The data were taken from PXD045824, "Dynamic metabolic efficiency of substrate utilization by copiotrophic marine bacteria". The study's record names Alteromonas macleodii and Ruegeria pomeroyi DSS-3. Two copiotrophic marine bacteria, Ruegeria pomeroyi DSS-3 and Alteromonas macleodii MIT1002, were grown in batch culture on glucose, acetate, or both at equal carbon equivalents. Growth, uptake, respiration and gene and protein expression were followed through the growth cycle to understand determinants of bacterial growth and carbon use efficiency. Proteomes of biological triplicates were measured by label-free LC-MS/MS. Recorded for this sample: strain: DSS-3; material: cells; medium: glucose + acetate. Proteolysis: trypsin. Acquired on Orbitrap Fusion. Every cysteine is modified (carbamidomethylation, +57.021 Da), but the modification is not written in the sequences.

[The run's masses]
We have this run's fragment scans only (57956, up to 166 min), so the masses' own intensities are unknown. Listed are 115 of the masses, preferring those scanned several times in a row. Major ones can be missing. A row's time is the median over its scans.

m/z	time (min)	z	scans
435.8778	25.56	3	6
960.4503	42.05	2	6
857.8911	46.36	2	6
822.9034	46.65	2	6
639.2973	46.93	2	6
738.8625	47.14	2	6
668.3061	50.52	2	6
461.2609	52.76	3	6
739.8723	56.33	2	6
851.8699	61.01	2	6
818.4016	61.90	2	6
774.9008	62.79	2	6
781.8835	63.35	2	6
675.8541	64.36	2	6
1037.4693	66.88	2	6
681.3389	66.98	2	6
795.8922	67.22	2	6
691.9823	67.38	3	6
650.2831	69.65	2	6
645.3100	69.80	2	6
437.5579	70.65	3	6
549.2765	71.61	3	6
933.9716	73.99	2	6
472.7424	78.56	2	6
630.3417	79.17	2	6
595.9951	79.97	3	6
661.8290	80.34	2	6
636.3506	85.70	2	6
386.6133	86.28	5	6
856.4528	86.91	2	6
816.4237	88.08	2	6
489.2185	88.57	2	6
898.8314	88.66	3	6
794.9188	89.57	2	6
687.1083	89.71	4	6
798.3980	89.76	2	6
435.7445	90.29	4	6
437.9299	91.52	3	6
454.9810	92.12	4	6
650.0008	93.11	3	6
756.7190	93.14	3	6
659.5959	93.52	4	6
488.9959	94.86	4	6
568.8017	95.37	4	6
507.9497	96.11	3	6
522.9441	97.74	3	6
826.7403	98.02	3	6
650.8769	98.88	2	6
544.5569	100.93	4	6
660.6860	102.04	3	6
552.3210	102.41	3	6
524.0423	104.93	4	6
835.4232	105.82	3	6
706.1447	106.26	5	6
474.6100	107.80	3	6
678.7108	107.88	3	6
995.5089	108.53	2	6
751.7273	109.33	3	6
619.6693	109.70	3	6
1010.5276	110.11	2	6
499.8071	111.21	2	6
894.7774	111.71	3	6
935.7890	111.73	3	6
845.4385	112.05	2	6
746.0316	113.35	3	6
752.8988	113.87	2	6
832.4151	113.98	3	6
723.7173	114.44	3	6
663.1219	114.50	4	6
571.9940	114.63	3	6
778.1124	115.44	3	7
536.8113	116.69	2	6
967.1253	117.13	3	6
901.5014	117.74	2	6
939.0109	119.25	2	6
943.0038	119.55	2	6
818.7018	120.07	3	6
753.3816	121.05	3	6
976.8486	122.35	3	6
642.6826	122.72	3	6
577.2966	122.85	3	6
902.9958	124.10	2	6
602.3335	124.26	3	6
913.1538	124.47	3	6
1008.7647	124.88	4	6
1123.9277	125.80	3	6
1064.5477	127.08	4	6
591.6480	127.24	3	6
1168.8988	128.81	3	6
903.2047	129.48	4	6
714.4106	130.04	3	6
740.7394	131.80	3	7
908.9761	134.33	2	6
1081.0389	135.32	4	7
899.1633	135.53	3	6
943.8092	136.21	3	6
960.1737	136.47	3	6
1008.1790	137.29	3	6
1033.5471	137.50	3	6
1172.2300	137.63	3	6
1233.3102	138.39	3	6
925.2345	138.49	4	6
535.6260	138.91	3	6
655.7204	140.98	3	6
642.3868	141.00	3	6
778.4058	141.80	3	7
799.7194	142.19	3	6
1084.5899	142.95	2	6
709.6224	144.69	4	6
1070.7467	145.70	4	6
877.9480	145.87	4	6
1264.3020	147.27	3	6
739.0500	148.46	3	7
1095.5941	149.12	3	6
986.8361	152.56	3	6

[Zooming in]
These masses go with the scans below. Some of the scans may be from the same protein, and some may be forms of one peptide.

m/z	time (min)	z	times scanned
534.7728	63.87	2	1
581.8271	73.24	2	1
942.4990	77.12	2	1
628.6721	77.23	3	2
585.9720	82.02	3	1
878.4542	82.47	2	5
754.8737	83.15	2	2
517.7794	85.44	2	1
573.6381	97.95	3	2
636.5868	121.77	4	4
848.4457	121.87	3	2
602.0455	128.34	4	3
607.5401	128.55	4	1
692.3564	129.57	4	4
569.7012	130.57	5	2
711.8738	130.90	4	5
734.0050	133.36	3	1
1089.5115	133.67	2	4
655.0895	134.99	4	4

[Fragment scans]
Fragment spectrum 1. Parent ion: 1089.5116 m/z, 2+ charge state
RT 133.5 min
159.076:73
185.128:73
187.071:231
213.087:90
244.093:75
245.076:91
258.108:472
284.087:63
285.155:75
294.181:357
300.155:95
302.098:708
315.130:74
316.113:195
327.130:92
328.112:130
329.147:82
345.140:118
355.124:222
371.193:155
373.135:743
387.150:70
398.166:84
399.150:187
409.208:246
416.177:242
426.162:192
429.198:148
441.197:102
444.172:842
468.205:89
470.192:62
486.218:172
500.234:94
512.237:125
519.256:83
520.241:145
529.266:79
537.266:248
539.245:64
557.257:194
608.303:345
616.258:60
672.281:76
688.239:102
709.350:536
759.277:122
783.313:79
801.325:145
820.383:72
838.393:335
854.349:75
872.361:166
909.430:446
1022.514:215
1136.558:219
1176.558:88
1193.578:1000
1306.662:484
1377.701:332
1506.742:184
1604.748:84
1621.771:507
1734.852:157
First choice: ADDAAIDEALGNLAETAQDFK
Match confidence: near certain, 99%
Other possibilities: none found
Source protein: Trigger factor (tig, Q5LR43)
Fragment assignments: 1193.578 y11, 444.172 b5, 373.135 b4, 302.098 b3, 709.350 y6, 1621.771 y15, 1306.662 y12, 258.108 internal DAA, 909.430 y8, 294.181 y2, 608.303 y5, 838.393 y7, 1377.701 y13, 537.266 y4, 409.208 y3, 416.177 a5, 187.071 b2, 355.124 b4-H2O, 1136.558 y10, 1022.514 y9, 316.113 internal DEA, 557.257 b6, 426.162 b5-H2O, 1506.742 y14, 872.361 b9, 1734.852 y16, 371.193 internal DAAI, 429.198 internal AIDE, 801.325 b8, 520.241 y4-NH3, 345.140 a4, 300.155 internal AID, 245.076 internal DE, 1176.558 y11-NH3, 1604.748 y15-NH3, 519.256 y4-H2O, 783.313 b8-H2O, 672.281 b7, 285.155 internal LGN, 244.093 internal QD, 854.349 b9-H2O, 315.130 internal AQD, 159.076 a2, 185.128 internal AI, 820.383 y7-H2O, 539.245 b6-H2O, 284.087 b3-H2O

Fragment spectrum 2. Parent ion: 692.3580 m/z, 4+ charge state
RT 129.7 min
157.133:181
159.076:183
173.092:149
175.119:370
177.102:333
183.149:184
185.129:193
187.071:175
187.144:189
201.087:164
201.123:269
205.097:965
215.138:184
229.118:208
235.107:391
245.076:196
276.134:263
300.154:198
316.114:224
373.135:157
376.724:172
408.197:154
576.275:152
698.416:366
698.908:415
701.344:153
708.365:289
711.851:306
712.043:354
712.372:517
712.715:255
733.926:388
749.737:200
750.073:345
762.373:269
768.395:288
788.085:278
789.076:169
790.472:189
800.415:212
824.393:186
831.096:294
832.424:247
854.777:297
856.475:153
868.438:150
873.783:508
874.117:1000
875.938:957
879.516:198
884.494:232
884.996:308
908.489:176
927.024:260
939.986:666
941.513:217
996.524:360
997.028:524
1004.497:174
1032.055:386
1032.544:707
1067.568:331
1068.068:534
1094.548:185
First choice: FGAEDLAALKSQIAERLEAEYAGASR
Match confidence: near certain, 99%
Other possibilities: none found
Source protein: Trigger factor (tig, Q5LR43)
Fragment assignments: 874.117 y25+++ iso1, 205.097 b2, 875.938 y16++, 939.986 y17++, 1068.068 y20++ iso1, 997.028 y18++ iso1, 712.372 y20+++ iso1, 873.783 y25+++, 1032.055 y19++, 175.119 y1, 996.524 y18++, 712.043 y20+++, 750.073 y21+++ iso1, 177.102 a2, 1067.568 y20++, 711.851 y13++, 854.777 y24+++, 831.096 y23+++, 768.395 y14++, 788.085 y22+++, 276.134 b3, 832.424 y15++, 316.114 internal AED, 749.737 y21+++, 300.154 internal DLA, 824.393 y8, 373.135 internal GAED

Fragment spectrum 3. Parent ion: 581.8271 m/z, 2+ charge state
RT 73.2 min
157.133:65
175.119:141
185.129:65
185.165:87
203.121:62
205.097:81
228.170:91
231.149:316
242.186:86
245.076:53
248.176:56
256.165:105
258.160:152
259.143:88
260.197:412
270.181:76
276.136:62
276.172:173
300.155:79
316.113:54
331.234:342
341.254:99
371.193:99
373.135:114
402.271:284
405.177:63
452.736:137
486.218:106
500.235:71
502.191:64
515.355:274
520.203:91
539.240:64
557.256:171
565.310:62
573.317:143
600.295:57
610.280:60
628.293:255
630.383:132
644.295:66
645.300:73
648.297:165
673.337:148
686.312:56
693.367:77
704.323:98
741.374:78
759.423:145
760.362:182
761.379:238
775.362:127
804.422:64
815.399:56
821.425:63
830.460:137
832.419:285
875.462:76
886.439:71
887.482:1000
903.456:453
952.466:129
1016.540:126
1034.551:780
First choice: KFGAEDLAALK
Match confidence: near certain, 99%
Other possibilities: none found
Source protein: Trigger factor (tig, Q5LR43)
Fragment assignments: 887.482 y9, 1034.551 y10, 903.456 b9, 260.197 y2, 331.234 y3, 832.419 b8, 402.271 y4, 515.355 y5, 761.379 b7, 276.172 b2, 648.297 b6, 258.160 b2-H2O, 759.423 y7, 573.317 precursor-NH3++, 830.460 y8, 630.383 y6, 1016.540 b10, 373.135 internal GAED, 256.165 internal LAA, 371.193 internal DLAA, 259.143 b2-NH3, 242.186 y2-H2O, 205.097 internal FG, 300.155 internal DLA, 875.462 a9, 157.133 internal LA-CO, 185.129 internal LA, 804.422 a8, 405.177 internal FGAE, 276.136 internal FGA, 248.176 a2, 815.399 b8-NH3, 316.113 internal AED, 245.076 internal ED

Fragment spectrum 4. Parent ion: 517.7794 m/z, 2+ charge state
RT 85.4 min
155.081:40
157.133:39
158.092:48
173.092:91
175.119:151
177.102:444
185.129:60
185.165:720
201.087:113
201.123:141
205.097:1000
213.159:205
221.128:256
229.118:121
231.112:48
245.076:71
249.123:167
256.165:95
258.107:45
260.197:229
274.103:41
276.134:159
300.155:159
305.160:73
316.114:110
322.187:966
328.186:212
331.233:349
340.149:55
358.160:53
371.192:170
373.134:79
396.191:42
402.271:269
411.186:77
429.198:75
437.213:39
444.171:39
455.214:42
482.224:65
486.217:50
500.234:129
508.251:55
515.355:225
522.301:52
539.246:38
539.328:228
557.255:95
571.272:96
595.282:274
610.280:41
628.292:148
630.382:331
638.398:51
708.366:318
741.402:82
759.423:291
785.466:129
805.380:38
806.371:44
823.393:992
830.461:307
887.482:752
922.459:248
Against scan 3, the neutral mass is about 128.10 Da lighter. Shared peaks include scan 3's y2, y3, y4, y5, y6, y7, y8 and y9.
First choice: FGAEDLAALK
Match confidence: near certain, 99%
Other possibilities: none found
Source protein: Trigger factor (tig, Q5LR43)
Fragment assignments: 205.097 b2, 887.482 y9, 177.102 a2, 331.233 y3, 630.382 y6, 830.461 y8, 759.423 y7, 402.271 y4, 260.197 y2, 515.355 y5, 371.192 internal DLAA, 276.134 b3, 300.155 internal DLA, 316.114 internal AED, 256.165 internal LAA, 373.134 internal GAED, 429.198 internal AEDL, 340.149 internal EDL-H2O, 358.160 internal EDL, 258.107 internal GAE
Likely also present: IVDLSADFR (2+, m/z 518.28): 175.119 y1, 213.159 b2, 322.187 y2, 328.186 b3, 437.213 y3, 508.251 y4, 595.282 y5, 708.366 y6, 823.393 y7, 922.459 y8

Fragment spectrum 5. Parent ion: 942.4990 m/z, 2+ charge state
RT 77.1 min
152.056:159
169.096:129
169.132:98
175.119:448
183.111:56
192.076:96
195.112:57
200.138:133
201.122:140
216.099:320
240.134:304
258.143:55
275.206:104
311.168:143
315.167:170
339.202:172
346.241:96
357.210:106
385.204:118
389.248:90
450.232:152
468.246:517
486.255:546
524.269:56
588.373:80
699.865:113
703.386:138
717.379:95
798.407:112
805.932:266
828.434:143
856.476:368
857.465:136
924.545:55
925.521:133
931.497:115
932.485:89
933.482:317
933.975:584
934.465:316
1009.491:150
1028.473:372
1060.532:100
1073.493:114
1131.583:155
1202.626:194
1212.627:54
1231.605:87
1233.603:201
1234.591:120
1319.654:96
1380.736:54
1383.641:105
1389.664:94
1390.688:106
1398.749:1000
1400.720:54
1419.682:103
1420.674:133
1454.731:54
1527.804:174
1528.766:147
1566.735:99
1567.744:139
First choice: EVKEPVAAEIDDELAKK
Match confidence: near certain, 99%
Other possibilities: none found
Source protein: Trigger factor (tig, Q5LR43)
Fragment assignments: 1398.749 y13, 933.975 precursor-NH3++, 486.255 b4, 468.246 b4-H2O, 933.482 precursor-H2O++, 240.134 internal KE-H2O, 1202.626 y11, 1527.804 y14, 339.202 b3-H2O, 1131.583 y10, 828.434 y15++, 201.122 a2, 703.386 y6, 200.138 internal AK, 385.204 internal AAEI, 931.497 y8, 699.865 y13++, 357.210 b3, 275.206 y2, 1060.532 y9, 346.241 y3, 588.373 y5, 258.143 internal KE, 1380.736 y13-H2O

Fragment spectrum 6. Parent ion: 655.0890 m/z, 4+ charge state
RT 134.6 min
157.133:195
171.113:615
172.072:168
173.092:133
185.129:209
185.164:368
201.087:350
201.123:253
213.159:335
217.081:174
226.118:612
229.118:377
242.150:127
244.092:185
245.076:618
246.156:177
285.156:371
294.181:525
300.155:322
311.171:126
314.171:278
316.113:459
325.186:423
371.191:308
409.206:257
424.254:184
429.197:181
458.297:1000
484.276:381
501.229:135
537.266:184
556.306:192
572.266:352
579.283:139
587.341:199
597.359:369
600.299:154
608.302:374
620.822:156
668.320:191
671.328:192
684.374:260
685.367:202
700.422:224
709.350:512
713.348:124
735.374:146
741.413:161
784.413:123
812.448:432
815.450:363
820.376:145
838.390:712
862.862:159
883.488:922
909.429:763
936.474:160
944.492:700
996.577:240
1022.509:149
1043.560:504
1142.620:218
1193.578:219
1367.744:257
Compared with scan 1, this peptide measures about 439.32 Da heavier. Recurring here: that scan's y3, y4, y5, y6, y7, y8, y9 and y11. Moved by the same mass: that scan's b3 to 741.413 (b7 here), b4 to 812.448 (b8 here), b5 to 883.488 (b9 here), b6 to 996.577 (b10 here).
First choice: LVVKADDAAIDEALGNLAETAQDFK
Match confidence: near certain, 99%
Other possibilities: none found
Source protein: Trigger factor (tig, Q5LR43)
Fragment assignments: 883.488 b9, 909.429 y8, 838.390 y7, 294.181 y2, 709.350 y6, 316.113 internal DEA, 812.448 b8, 608.302 y5, 285.156 internal LGN, 185.164 a2, 213.159 b2, 314.171 internal EAL, 409.206 y3, 996.577 b10, 1193.578 y11, 556.306 b11++, 537.266 y4, 429.197 internal AIDE, 741.413 b7, 620.822 b12++, 1022.509 y9, 820.376 y7-H2O, 242.150 internal ALG
Likely also present: AVEALLPQVVEDLEPTLK (3+, m/z 655.37): 171.113 b2, 300.155 b3, 371.191 b4, 458.297 y4, 484.276 b5, 587.341 y5, 597.359 b6, 700.422 y6, 815.450 y7, 944.492 y8, 1043.560 y9, 1367.744 y12

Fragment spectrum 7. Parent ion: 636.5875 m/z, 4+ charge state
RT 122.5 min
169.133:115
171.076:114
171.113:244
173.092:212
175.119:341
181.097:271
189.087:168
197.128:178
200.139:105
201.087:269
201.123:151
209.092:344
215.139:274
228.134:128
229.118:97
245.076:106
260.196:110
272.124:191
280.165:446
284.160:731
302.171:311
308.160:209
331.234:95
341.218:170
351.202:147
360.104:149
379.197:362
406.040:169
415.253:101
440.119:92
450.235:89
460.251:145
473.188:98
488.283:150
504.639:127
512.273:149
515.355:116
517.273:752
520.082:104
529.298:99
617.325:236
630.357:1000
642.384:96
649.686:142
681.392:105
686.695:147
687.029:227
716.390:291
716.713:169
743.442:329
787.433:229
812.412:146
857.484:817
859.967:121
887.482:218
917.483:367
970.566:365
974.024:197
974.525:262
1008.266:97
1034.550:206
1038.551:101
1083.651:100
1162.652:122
Compared with scan 3, the neutral mass is about 1380.68 Da heavier. Shared peaks include that scan's y2, y3, y5, y9 and y10.
First choice: EPVAAEIDDELAKKFGAEDLAALK
Match confidence: near certain, 99%
Other possibilities: none found
Source protein: Trigger factor (tig, Q5LR43)
Fragment assignments: 917.483 y17++, 379.197 b4-H2O, 209.092 b2-H2O, 974.525 y18++ iso1, 887.482 y9, 308.160 b3-H2O, 1034.550 y10, 974.024 y18++, 272.124 internal AAE, 360.104 internal DDE, 649.686 y18+++, 1162.652 y11, 859.967 y16++, 515.355 y5, 260.196 y2, 681.392 y13++, 1038.551 y19++, 473.188 internal EIDD, 331.234 y3, 450.235 b5-H2O

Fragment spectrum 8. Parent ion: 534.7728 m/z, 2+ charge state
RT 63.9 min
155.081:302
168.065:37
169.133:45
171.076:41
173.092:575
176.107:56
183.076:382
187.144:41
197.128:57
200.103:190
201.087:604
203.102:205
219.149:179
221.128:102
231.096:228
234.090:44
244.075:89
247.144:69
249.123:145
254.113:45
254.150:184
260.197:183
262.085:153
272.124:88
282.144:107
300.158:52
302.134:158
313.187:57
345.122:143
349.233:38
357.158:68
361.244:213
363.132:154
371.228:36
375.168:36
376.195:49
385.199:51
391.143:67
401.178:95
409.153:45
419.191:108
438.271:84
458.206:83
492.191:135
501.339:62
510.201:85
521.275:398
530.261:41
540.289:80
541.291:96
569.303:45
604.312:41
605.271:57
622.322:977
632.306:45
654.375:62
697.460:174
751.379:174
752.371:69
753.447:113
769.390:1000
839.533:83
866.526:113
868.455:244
First choice: EAVFTCTIK
Match confidence: near certain, 99%
Other possibilities: none found
Source protein: Trigger factor (tig, Q5LR43)
Fragment assignments: 769.390 y6, 622.322 y5, 201.087 b2, 173.092 a2, 521.275 y4, 183.076 b2-H2O, 868.455 y7, 361.244 y3, 260.197 y2, 219.149 internal VF-CO, 751.379 y6-H2O, 363.132 internal TCT, 262.085 internal TC, 249.123 internal FT, 345.122 internal TCT-H2O, 282.144 b3-H2O, 221.128 internal FT-CO, 244.075 internal TC-H2O, 510.201 internal FTCT, 752.371 y6-NH3, 247.144 internal VF, 357.158 internal CTI-H2O, 391.143 internal FTC-H2O, 300.158 b3, 385.199 y6++, 376.195 y6-H2O++, 409.153 internal FTC, 234.090 internal TC-CO, 530.261 b5-H2O, 604.312 y5-H2O, 375.168 internal CTI

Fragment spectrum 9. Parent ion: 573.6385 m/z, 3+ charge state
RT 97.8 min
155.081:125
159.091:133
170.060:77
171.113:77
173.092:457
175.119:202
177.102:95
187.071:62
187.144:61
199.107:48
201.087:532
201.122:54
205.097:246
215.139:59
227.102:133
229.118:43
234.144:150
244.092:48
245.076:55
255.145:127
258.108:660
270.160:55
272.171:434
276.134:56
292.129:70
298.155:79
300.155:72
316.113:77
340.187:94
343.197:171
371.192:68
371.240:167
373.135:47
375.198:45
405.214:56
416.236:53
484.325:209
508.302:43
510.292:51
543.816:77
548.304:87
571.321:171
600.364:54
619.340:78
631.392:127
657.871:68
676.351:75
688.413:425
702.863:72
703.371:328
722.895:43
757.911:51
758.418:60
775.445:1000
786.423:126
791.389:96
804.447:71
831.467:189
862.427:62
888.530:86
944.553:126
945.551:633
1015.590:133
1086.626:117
Against scan 4, the neutral mass is about 684.35 Da heavier. Recurring here: scan 4's b2 and b3. Moved by the same mass: scan 4's y2 to 944.553 (y8 here), y3 to 1015.590 (y9 here), y4 to 1086.626 (y10 here).
First choice: FGAEDLAALKSQIAER
Match confidence: near certain, 99%
Other possibilities: none found
Source protein: Trigger factor (tig, Q5LR43)
Fragment assignments: 703.371 y6, 205.097 b2, 175.119 y1, 831.467 y7, 1015.590 y9, 944.553 y8, 786.423 y15++, 1086.626 y10, 177.102 a2, 316.113 internal AED, 543.816 y10++, 300.155 internal DLA, 657.871 y12++, 758.418 y14++ iso1, 276.134 b3, 600.364 y11++, 416.236 y7++, 757.911 y14++, 373.135 internal GAED, 375.198 y3, 508.302 y9++
Likely also present: AEGLSGFLVPR (2+, m/z 573.32): 201.087 b2, 258.108 b3, 272.171 y2, 371.192 b4, 371.240 y3, 484.325 y4, 631.392 y5, 688.413 y6, 775.445 y7, 888.530 y8, 945.551 y9

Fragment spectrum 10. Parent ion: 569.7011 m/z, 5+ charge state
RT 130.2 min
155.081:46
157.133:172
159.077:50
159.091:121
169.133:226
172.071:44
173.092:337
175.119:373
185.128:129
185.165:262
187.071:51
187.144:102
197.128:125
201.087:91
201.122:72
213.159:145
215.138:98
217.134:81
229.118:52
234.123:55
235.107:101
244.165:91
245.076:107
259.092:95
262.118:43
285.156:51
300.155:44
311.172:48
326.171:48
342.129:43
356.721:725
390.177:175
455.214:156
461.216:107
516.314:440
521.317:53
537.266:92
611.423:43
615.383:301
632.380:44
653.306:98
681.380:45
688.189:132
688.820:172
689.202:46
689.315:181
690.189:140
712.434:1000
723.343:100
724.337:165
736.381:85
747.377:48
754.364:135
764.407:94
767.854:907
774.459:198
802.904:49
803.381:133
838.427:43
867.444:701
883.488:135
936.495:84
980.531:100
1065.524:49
Compared with scan 6, the neutral mass is about 227.14 Da heavier. Recurring here: scan 6's b2 and b9. Moved by the same mass: scan 6's y2 to 521.317 (y4 here), y4 to 764.407 (y6 here), y6 to 936.495 (y8 here), y7 to 1065.524 (y9 here).
First choice: LVVKADDAAIDEALGNLAETAQDFKAR
Match confidence: very likely, 90%
Other possibilities: none found
Source protein: Trigger factor (tig, Q5LR43)
Fragment assignments: 867.444 y16++, 175.119 y1, 185.165 a2, 213.159 b2, 883.488 b9, 764.407 y6, 936.495 y8, 521.317 y4, 1065.524 y9, 747.377 y6-NH3

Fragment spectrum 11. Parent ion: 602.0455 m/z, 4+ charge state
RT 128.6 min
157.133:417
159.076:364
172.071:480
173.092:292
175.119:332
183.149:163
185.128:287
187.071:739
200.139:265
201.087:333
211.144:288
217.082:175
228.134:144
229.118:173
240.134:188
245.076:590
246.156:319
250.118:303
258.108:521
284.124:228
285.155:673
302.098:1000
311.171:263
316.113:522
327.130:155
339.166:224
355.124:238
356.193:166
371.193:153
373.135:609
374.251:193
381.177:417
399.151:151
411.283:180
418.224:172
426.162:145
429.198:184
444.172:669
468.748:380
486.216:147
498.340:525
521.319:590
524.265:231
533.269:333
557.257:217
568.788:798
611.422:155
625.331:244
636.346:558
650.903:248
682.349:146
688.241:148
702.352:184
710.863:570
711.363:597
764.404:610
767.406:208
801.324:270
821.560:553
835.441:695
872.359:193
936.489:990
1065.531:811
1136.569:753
Relative to scan 1, this peptide measures about 227.14 Da heavier. Shared peaks include that scan's b2, b3, b4, b5, b6, b8 and b9. Moved by the same mass: that scan's y2 to 521.319 (y4 here), y3 to 636.346 (y5 here), y4 to 764.404 (y6 here), y5 to 835.441 (y7 here), y6 to 936.489 (y8 here).
First choice: ADDAAIDEALGNLAETAQDFKAR
Match confidence: near certain, 99%
Other possibilities: none found
Source protein: Trigger factor (tig, Q5LR43)
Fragment assignments: 302.098 b3, 936.489 y8, 1065.531 y9, 568.788 y10++, 1136.569 y10, 187.071 b2, 835.441 y7, 285.155 internal LGN, 444.172 b5, 764.404 y6, 373.135 b4, 711.363 y13++ iso1, 245.076 internal DE, 521.319 y4, 710.863 y13++, 636.346 y5, 316.113 internal DEA, 258.108 internal DAA, 172.071 internal GN, 157.133 internal AI-CO, 468.748 y8++, 159.076 a2, 533.269 y9++, 201.087 internal EA, 175.119 y1, 246.156 y2, 173.092 internal TA, 185.128 internal AI, 801.324 b8, 200.139 internal KA, 625.331 y11++, 355.124 b4-H2O, 524.265 y9-H2O++, 557.257 b6, 767.406 y14++, 374.251 y3, 872.359 b9, 429.198 internal AIDE, 702.352 y13-NH3++, 217.082 internal DE-CO, 229.118 internal ID, 418.224 y7++, 356.193 internal ALGN, 371.193 internal DAAI, 682.349 y12++, 426.162 b5-H2O, 228.134 internal NL

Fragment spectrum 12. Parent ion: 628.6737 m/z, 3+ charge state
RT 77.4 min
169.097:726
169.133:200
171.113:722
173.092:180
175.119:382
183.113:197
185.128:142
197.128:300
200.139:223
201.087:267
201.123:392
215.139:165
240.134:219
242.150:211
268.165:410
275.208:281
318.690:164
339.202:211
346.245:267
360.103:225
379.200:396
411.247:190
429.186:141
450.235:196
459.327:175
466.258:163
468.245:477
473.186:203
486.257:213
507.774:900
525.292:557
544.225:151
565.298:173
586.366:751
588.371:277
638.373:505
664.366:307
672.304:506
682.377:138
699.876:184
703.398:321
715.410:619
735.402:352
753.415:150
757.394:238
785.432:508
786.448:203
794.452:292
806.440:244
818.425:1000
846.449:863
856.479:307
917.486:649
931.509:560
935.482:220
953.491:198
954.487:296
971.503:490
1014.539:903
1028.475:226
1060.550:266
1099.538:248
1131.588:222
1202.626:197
The same neutral mass as scan 5, at another charge and at about the same time. The peaks in common include that scan's y3, y5, y6, y8, y9, y10, y11 and y13++.
First choice: EVKEPVAAEIDDELAKK
Match confidence: very likely, 90%
Other possibilities: none found
Source protein: Trigger factor (tig, Q5LR43)
Fragment assignments: 818.425 y7, 931.509 y8, 468.245 b4-H2O, 268.165 internal PVA, 201.123 a2, 735.402 b7-H2O, 703.398 y6, 664.366 b6-H2O, 275.208 y2, 588.371 y5, 346.245 y3, 1060.550 y9, 806.440 b8-H2O, 360.103 internal DDE, 1131.588 y10, 935.482 b9-H2O, 486.257 b4, 339.202 b3-H2O, 242.150 internal VAA, 473.186 internal EIDD, 953.491 b9, 1202.626 y11, 699.876 y13++, 459.327 y4, 565.298 b5-H2O, 466.258 y8++, 753.415 b7, 682.377 b6
Likely also present: ASDRQNLQDAFLNHVR (3+, m/z 628.65): 175.119 y1, 411.247 y3, 525.292 y4, 638.373 y5, 672.304 b6, 856.479 y7, 971.503 y8, 1028.475 b9

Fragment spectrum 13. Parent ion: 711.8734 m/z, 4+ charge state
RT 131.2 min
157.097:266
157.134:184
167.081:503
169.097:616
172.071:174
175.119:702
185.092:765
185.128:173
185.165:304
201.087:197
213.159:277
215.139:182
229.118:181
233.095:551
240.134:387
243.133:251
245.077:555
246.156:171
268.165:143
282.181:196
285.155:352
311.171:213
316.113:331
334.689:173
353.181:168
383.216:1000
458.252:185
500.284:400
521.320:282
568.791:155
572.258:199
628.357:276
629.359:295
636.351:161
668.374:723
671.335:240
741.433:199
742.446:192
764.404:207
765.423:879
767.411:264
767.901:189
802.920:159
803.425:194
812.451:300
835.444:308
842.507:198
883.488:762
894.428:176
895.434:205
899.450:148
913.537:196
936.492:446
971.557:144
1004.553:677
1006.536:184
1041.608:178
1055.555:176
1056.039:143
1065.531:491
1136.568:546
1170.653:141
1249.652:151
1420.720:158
Same neutral mass as scan 10, at another charge. The peaks in common include scan 10's b2, b9, y1, y4, y6, y8 and y9.
First choice: LVVKADDAAIDEALGNLAETAQDFKAR
Match confidence: near certain, 99%
Other possibilities: none found
Source protein: Trigger factor (tig, Q5LR43)
Fragment assignments: 883.488 b9, 175.119 y1, 1136.568 y10, 1065.531 y9, 936.492 y8, 285.155 internal LGN, 316.113 internal DEA, 835.444 y7, 185.165 a2, 812.451 b8, 521.320 y4, 213.159 b2, 767.411 y14++, 764.404 y6, 803.425 y15++ iso1, 246.156 y2, 636.351 y5, 802.920 y15++, 1420.720 y13, 568.791 y10++, 1249.652 y11

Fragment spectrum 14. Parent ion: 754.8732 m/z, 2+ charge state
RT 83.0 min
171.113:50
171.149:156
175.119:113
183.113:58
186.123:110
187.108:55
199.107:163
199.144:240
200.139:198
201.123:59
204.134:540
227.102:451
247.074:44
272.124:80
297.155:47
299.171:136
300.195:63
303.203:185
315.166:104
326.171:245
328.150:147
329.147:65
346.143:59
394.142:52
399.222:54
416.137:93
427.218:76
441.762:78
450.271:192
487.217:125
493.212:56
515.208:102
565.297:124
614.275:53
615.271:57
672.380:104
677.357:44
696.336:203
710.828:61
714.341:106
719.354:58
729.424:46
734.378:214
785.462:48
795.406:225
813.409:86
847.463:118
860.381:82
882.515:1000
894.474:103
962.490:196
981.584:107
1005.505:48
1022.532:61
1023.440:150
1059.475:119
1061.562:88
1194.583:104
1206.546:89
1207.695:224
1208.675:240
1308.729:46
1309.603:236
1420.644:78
First choice: AKDGDQVVMDFVGK
Match confidence: near certain, 99%
Other possibilities: none found
Source protein: Trigger factor (tig, Q5LR43)
Fragment assignments: 204.134 y2, 1309.603 y12, 795.406 y7, 696.336 y6, 200.139 b2, 450.271 y4, 303.203 y3, 487.217 b5, 565.297 y5, 1059.475 b10, 186.123 y2-H2O, 714.341 b7, 315.166 b3, 1194.583 y11, 894.474 y8, 416.137 internal DGDQ, 1206.546 b11, 813.409 b8, 1022.532 y9, 346.143 internal VMD, 183.113 b2-NH3, 719.354 y13++, 615.271 b6, 493.212 internal VMDF, 187.108 y2-NH3, 394.142 internal MDF, 1005.505 y9-NH3, 297.155 b3-H2O
Likely also present: VVTPEVPLGGAQAIR (2+, m/z 753.93): 175.119 y1, 199.144 b2, 672.380 y7, 785.462 y8, 882.515 y9, 981.584 y10, 1308.729 y13

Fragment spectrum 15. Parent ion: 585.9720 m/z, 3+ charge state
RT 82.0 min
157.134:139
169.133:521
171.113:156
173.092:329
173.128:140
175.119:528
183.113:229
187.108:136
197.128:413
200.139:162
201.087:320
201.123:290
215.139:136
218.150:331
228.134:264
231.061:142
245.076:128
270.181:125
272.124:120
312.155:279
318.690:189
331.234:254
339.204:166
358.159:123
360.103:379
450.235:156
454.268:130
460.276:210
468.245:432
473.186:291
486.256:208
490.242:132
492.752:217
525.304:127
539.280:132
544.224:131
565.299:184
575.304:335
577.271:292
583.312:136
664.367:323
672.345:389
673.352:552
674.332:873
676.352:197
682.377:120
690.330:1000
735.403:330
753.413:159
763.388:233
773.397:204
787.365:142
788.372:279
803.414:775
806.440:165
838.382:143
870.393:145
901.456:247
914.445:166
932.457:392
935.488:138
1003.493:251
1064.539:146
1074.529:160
Relative to scan 5, the neutral mass is about 128.09 Da lighter. The peaks in common include that scan's b4. Moved by the same mass: that scan's y3 to 218.150 (y2 here), y5 to 460.276 (y4 here), y6 to 575.304 (y5 here), y8 to 803.414 (y7 here), y9 to 932.457 (y8 here).
First choice: EVKEPVAAEIDDELAK
Match confidence: near certain, 99%
Other possibilities: none found
Source protein: Trigger factor (tig, Q5LR43)
Fragment assignments: 690.330 y6, 803.414 y7, 468.245 b4-H2O, 932.457 y8, 360.103 internal DDE, 575.304 y5, 218.150 y2, 735.403 b7-H2O, 664.367 b6-H2O, 473.186 internal EIDD, 201.123 a2, 331.234 y3, 1003.493 y9, 460.276 y4, 486.256 b4, 565.299 b5-H2O, 339.204 b3-H2O, 914.445 y8-H2O, 806.440 b8-H2O, 200.139 y2-H2O, 1074.529 y10, 753.413 b7, 935.488 b9-H2O, 583.312 b5, 454.268 internal VKEP, 358.159 internal EID, 272.124 internal AAE, 682.377 b6

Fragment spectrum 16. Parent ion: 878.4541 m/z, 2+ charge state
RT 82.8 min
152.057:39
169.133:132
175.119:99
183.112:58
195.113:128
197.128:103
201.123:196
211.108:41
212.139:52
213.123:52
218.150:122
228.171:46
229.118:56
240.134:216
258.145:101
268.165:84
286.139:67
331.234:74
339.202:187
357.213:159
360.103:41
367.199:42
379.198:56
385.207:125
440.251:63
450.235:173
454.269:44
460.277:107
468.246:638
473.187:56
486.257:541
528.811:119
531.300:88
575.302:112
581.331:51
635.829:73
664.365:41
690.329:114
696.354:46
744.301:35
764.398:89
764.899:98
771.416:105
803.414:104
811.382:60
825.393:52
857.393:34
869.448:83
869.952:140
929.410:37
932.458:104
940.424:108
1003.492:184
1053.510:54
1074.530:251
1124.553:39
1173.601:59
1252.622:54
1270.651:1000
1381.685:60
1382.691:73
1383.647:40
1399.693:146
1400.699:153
The same neutral mass as scan 15, at another charge. The peaks in common include scan 15's y3, y4, y5, y6, y7, y8, y9 and y10.
First choice: EVKEPVAAEIDDELAK
Match confidence: near certain, 99%
Other possibilities: none found
Source protein: Trigger factor (tig, Q5LR43)
Fragment assignments: 1270.651 y12, 468.246 b4-H2O, 486.257 b4, 1074.530 y10, 240.134 internal KE-H2O, 201.123 a2, 339.202 b3-H2O, 1003.492 y9, 357.213 b3, 1400.699 y13 iso1, 1399.693 y13, 869.952 precursor-H2O++ iso1, 169.133 internal PV-CO, 385.207 internal AAEI, 218.150 y2, 690.329 y6, 575.302 y5, 460.277 y4, 932.458 y8, 803.414 y7, 197.128 internal PV, 258.145 internal KE, 764.899 y14++ iso1, 764.398 y14++, 268.165 internal PVA, 869.448 precursor-H2O++, 331.234 y3, 1382.691 y13-H2O iso1, 635.829 y12++, 1381.685 y13-H2O, 1173.601 y11, 473.187 internal EIDD, 229.118 b2, 581.331 internal PVAAEI, 228.171 internal VK, 454.269 internal VKEP, 211.108 b2-H2O, 360.103 internal DDE, 664.365 b6-H2O

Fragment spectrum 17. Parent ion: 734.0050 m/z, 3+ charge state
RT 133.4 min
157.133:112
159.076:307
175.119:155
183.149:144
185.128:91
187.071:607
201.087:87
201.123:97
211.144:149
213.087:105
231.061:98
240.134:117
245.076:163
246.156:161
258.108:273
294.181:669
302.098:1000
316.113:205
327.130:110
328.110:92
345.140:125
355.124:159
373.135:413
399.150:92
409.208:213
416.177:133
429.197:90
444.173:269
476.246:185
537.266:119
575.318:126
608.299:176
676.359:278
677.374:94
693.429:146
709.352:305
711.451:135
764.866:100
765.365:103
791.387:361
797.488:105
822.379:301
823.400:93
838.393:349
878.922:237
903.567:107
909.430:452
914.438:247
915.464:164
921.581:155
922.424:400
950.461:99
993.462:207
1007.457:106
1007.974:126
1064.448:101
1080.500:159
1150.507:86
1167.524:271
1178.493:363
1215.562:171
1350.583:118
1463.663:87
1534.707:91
Against scan 1, this peptide measures about 21.98 Da heavier. The peaks in common include scan 1's b5, y2, y3, y4, y5, y6, y7 and y8.
First choice: ADDAAIDEALGNLAETAQDFK + a sodium ion in place of a proton (+21.982 Da) (site open)
Match confidence: very likely, 90%
Other possibilities: none found
Source protein: Trigger factor (tig, Q5LR43)
Fragment assignments: 302.098 b3, 294.181 y2, 187.071 b2, 909.430 y8, 373.135 b4, 1178.493 b12, 838.393 y7, 159.076 a2, 709.352 y6, 822.379 y15++, 258.108 internal DAA, 444.173 b5, 914.438 y17++, 878.922 y16++, 409.208 y3, 608.299 y5, 355.124 b4-H2O, 416.177 a5, 345.140 a4, 537.266 y4, 157.133 internal AI-CO, 765.365 y14++ iso1, 1064.448 b11, 764.866 y14++, 231.061 internal DD, 185.128 internal AI, 201.087 internal AE

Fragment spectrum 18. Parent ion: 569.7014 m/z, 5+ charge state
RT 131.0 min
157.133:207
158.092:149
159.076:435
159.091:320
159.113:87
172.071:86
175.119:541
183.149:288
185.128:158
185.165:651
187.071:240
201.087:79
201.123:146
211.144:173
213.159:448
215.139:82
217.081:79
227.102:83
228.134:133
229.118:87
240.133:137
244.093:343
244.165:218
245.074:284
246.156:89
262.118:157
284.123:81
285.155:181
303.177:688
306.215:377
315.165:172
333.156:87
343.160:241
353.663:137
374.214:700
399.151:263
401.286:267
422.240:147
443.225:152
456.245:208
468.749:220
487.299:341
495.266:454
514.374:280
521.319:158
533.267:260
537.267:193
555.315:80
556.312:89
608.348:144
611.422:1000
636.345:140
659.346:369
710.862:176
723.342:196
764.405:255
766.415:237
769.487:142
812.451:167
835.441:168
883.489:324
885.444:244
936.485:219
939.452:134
The same precursor as scan 10. Shared peaks include that scan's b2, b9, y1, y4, y6 and y8.
First choice: LVVKADDAAIDEALGNLAETAQDFKAR
Match confidence: near certain, 99%
Other possibilities: none found
Source protein: Trigger factor (tig, Q5LR43)
Fragment assignments: 185.165 a2, 175.119 y1, 213.159 b2, 883.489 b9, 533.267 y9++, 764.405 y6, 468.749 y8++, 936.485 y8, 285.155 internal LGN, 710.862 y13++, 315.165 internal KAD, 835.441 y7, 812.451 b8, 521.319 y4, 158.092 y1-NH3, 636.345 y5, 246.156 y2

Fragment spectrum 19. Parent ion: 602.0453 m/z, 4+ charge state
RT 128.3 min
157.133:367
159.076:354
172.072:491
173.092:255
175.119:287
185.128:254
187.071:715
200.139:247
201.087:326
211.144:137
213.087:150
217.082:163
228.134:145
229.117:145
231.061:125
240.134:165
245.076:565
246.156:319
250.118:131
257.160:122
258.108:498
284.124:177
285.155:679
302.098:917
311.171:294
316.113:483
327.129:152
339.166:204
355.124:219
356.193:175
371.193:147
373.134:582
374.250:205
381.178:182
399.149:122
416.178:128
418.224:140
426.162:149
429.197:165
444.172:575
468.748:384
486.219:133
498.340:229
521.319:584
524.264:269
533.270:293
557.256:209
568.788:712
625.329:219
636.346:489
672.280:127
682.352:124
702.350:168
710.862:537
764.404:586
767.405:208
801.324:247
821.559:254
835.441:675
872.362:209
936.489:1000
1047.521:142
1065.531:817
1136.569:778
The same precursor as scan 11 and at about the same time. The peaks in common include scan 11's y9, y9++, y10, y10++, y11++, y12++, y13++ and y14++.
First choice: ADDAAIDEALGNLAETAQDFKAR
Match confidence: near certain, 99%
Other possibilities: none found
Source protein: Trigger factor (tig, Q5LR43)
Fragment assignments: 936.489 y8, 302.098 b3, 1065.531 y9, 1136.569 y10, 187.071 b2, 568.788 y10++, 285.155 internal LGN, 835.441 y7, 764.404 y6, 521.319 y4, 373.134 b4, 444.172 b5, 245.076 internal DE, 710.862 y13++, 258.108 internal DAA, 172.072 internal GN, 636.346 y5, 316.113 internal DEA, 468.748 y8++, 157.133 internal AI-CO, 159.076 a2, 201.087 internal EA, 246.156 y2, 533.270 y9++, 175.119 y1, 524.264 y9-H2O++, 173.092 internal TA, 185.128 internal AI, 200.139 internal KA, 801.324 b8, 355.124 b4-H2O, 625.329 y11++, 557.256 b6, 872.362 b9, 767.405 y14++, 374.250 y3, 356.193 internal ALGN, 702.350 y13-NH3++, 429.197 internal AIDE, 217.082 internal DE-CO, 426.162 b5-H2O, 371.193 internal DAAI, 229.117 internal ID, 228.134 internal NL, 1047.521 y9-H2O, 418.224 y7++, 416.178 a5, 672.280 b7, 231.061 internal DD, 682.352 y12++

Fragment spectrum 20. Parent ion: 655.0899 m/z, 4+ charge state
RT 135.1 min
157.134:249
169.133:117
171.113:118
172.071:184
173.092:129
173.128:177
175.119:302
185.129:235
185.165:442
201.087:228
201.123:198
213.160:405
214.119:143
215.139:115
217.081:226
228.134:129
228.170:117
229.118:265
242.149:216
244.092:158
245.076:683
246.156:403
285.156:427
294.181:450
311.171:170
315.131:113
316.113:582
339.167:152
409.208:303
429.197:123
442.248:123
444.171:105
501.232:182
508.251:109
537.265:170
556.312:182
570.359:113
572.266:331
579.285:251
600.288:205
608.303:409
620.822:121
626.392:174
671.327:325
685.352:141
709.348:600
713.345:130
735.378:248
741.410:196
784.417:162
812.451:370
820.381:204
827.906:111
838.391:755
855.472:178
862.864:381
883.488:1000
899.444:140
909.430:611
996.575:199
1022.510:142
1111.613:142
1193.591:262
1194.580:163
Same precursor as scan 6. Recurring here: scan 6's y3, y4, y5, y6, y7, y8, y9 and y11.
First choice: LVVKADDAAIDEALGNLAETAQDFK
Match confidence: near certain, 99%
Other possibilities: none found
Source protein: Trigger factor (tig, Q5LR43)
Fragment assignments: 883.488 b9, 838.391 y7, 245.076 internal DE, 909.430 y8, 709.348 y6, 316.113 internal DEA, 294.181 y2, 185.165 a2, 285.156 internal LGN, 608.303 y5, 213.160 b2, 812.451 b8, 409.208 y3, 229.118 internal ID, 1193.591 y11, 157.134 internal AI-CO, 185.129 internal AI, 201.087 internal EA, 217.081 internal DE-CO, 242.149 internal ALG, 820.381 y7-H2O, 996.575 b10, 201.123 internal ID-CO, 741.410 b7, 172.071 internal GN, 556.312 b11++, 626.392 b6, 537.265 y4, 1194.580 y23-NH3++, 244.092 internal QD, 1111.613 b11, 1022.510 y9, 228.134 internal NL, 173.092 internal TA, 429.197 internal AIDE, 442.248 b9++, 620.822 b12++, 171.113 internal LG, 228.170 internal VK, 315.131 internal AQD

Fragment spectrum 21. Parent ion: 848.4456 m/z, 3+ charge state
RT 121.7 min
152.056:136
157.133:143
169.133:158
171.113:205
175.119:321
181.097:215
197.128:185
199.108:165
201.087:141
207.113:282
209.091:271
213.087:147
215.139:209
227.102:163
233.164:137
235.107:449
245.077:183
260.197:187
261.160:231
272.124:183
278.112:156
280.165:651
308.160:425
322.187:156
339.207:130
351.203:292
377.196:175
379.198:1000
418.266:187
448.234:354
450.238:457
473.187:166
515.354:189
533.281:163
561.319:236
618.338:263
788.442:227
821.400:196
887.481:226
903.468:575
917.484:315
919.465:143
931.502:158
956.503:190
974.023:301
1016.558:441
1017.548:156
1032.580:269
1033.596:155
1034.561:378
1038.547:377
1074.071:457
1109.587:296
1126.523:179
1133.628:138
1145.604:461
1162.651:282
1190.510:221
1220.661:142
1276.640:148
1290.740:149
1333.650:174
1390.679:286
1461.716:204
Same neutral mass as scan 7, in a different charge state. The peaks in common include scan 7's y2, y5, y9, y10, y11, y17++, y18++ and y19++.
First choice: EPVAAEIDDELAKKFGAEDLAALK
Match confidence: near certain, 99%
Other possibilities: none found
Source protein: Trigger factor (tig, Q5LR43)
Fragment assignments: 379.198 b4-H2O, 1145.604 y11-NH3, 450.238 b5-H2O, 1074.071 y20++, 1016.558 y10-H2O, 308.160 b3-H2O, 1034.561 y10, 1038.547 y19++, 917.484 y17++, 974.023 y18++, 1109.587 y21++, 1162.651 y11, 209.091 b2-H2O, 887.481 y9, 515.354 y5, 260.197 y2, 272.124 internal AAE, 473.187 internal EIDD, 199.108 a2, 227.102 b2, 1290.740 y12

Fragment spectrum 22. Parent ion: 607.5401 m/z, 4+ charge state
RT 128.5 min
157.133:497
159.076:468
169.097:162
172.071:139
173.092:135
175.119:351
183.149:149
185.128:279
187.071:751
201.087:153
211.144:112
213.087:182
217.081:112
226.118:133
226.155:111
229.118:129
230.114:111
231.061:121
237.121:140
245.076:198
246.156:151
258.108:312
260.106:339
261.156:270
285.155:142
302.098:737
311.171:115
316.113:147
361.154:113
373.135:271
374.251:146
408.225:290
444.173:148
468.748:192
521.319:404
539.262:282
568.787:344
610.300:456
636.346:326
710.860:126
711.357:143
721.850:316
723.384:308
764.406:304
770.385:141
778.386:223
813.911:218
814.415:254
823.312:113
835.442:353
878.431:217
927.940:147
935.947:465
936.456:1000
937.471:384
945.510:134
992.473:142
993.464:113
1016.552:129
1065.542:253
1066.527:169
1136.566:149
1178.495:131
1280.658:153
Relative to scan 11, this peptide measures about 21.98 Da heavier. Recurring here: that scan's y4, y5, y6, y7, y8++, y10, y10++ and y13++. Shifted by that mass: that scan's b8 to 823.312.
First choice: ADDAAIDEALGNLAETAQDFKAR, carrying a sodium ion in place of a proton (+21.982 Da) at an undetermined site
Match confidence: very likely, 90%
Other possibilities: none found
Source protein: Trigger factor (tig, Q5LR43)
Fragment assignments: 936.456 y17++ iso1, 187.071 b2, 302.098 b3, 157.133 internal AI-CO, 159.076 a2, 935.947 y17++, 521.319 y4, 835.442 y7, 175.119 y1, 568.787 y10++, 636.346 y5, 258.108 internal DAA, 764.406 y6, 185.128 internal AI, 373.135 b4, 878.431 y16++, 468.748 y8++, 201.087 internal AE, 246.156 y2, 1136.566 y10, 444.173 b5, 374.251 y3, 711.357 y13++ iso1, 285.155 internal LGN, 172.071 internal GN, 173.092 internal TA, 1178.495 b12, 229.118 internal ID, 710.860 y13++, 231.061 internal DD, 823.312 b8

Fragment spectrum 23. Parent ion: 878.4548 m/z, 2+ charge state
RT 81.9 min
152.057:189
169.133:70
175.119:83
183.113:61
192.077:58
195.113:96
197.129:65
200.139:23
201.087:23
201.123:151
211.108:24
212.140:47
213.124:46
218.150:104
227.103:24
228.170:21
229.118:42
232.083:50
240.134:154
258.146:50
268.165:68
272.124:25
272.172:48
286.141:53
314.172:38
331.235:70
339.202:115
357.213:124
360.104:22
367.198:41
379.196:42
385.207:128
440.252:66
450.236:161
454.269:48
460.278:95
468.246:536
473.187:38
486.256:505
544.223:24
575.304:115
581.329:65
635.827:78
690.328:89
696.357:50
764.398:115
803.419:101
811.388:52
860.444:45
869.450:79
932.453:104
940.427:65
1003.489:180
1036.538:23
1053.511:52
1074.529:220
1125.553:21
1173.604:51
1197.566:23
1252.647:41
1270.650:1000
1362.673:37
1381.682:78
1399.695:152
Same neutral mass as scan 15, at another charge and at about the same time. Shared peaks include that scan's y3, y4, y5, y6, y7, y8, y9 and y10.
First choice: EVKEPVAAEIDDELAK
Match confidence: near certain, 99%
Other possibilities: none found
Source protein: Trigger factor (tig, Q5LR43)
Fragment assignments: 1270.650 y12, 468.246 b4-H2O, 486.256 b4, 1074.529 y10, 1003.489 y9, 240.134 internal KE-H2O, 1399.695 y13, 201.123 a2, 385.207 internal AAEI, 357.213 b3, 339.202 b3-H2O, 575.304 y5, 764.398 y14++, 932.453 y8, 218.150 y2, 803.419 y7, 460.278 y4, 690.328 y6, 869.450 precursor-H2O++, 635.827 y12++, 1381.682 y13-H2O, 331.235 y3, 169.133 internal PV-CO, 268.165 internal PVA, 581.329 internal PVAAEI, 197.129 internal PV, 1173.604 y11, 258.146 internal KE, 454.269 internal VKEP, 229.118 b2, 1252.647 y12-H2O, 473.187 internal EIDD, 314.172 internal AEI, 272.124 internal AAE, 227.103 internal EP, 211.108 b2-H2O, 201.087 internal AE, 200.139 y2-H2O, 360.104 internal DDE, 228.170 internal VK

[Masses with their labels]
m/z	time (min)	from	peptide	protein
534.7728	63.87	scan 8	EAVFTCTIK	tig
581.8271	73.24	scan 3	KFGAEDLAALK	tig
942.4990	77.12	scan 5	EVKEPVAAEIDDELAKK	tig
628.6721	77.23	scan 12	EVKEPVAAEIDDELAKK	tig
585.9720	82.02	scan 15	EVKEPVAAEIDDELAK	tig
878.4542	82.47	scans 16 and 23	EVKEPVAAEIDDELAK	tig
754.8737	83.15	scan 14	AKDGDQVVMDFVGK	tig
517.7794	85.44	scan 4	FGAEDLAALK	tig
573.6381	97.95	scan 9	FGAEDLAALKSQIAER	tig
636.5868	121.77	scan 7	EPVAAEIDDELAKKFGAEDLAALK	tig
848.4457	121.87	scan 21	EPVAAEIDDELAKKFGAEDLAALK	tig
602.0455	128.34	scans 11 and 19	ADDAAIDEALGNLAETAQDFKAR	tig
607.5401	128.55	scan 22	ADDAAIDEALGNLAETAQDFKAR + a sodium ion in place of a proton (+21.982 Da) (site open)	tig
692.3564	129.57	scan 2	FGAEDLAALKSQIAERLEAEYAGASR	tig
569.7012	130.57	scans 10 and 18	LVVKADDAAIDEALGNLAETAQDFKAR	tig
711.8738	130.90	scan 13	LVVKADDAAIDEALGNLAETAQDFKAR	tig
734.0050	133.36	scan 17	ADDAAIDEALGNLAETAQDFK, carrying a sodium ion in place of a proton (+21.982 Da) at an undetermined site	tig
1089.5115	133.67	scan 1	ADDAAIDEALGNLAETAQDFK	tig
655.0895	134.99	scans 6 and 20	LVVKADDAAIDEALGNLAETAQDFK	tig

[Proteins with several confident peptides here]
- Scans 1, 2, 3, 4, 5, 6, 7, 8, 9, 10, 11, 12, 13, 14, 15, 16, 17, 18, 19, 20, 21, 22 and 23: 13 peptides of Trigger factor (tig, Q5LR43). These scans cover residues 130-156, 162-175 and 234-285 of its 443 residues.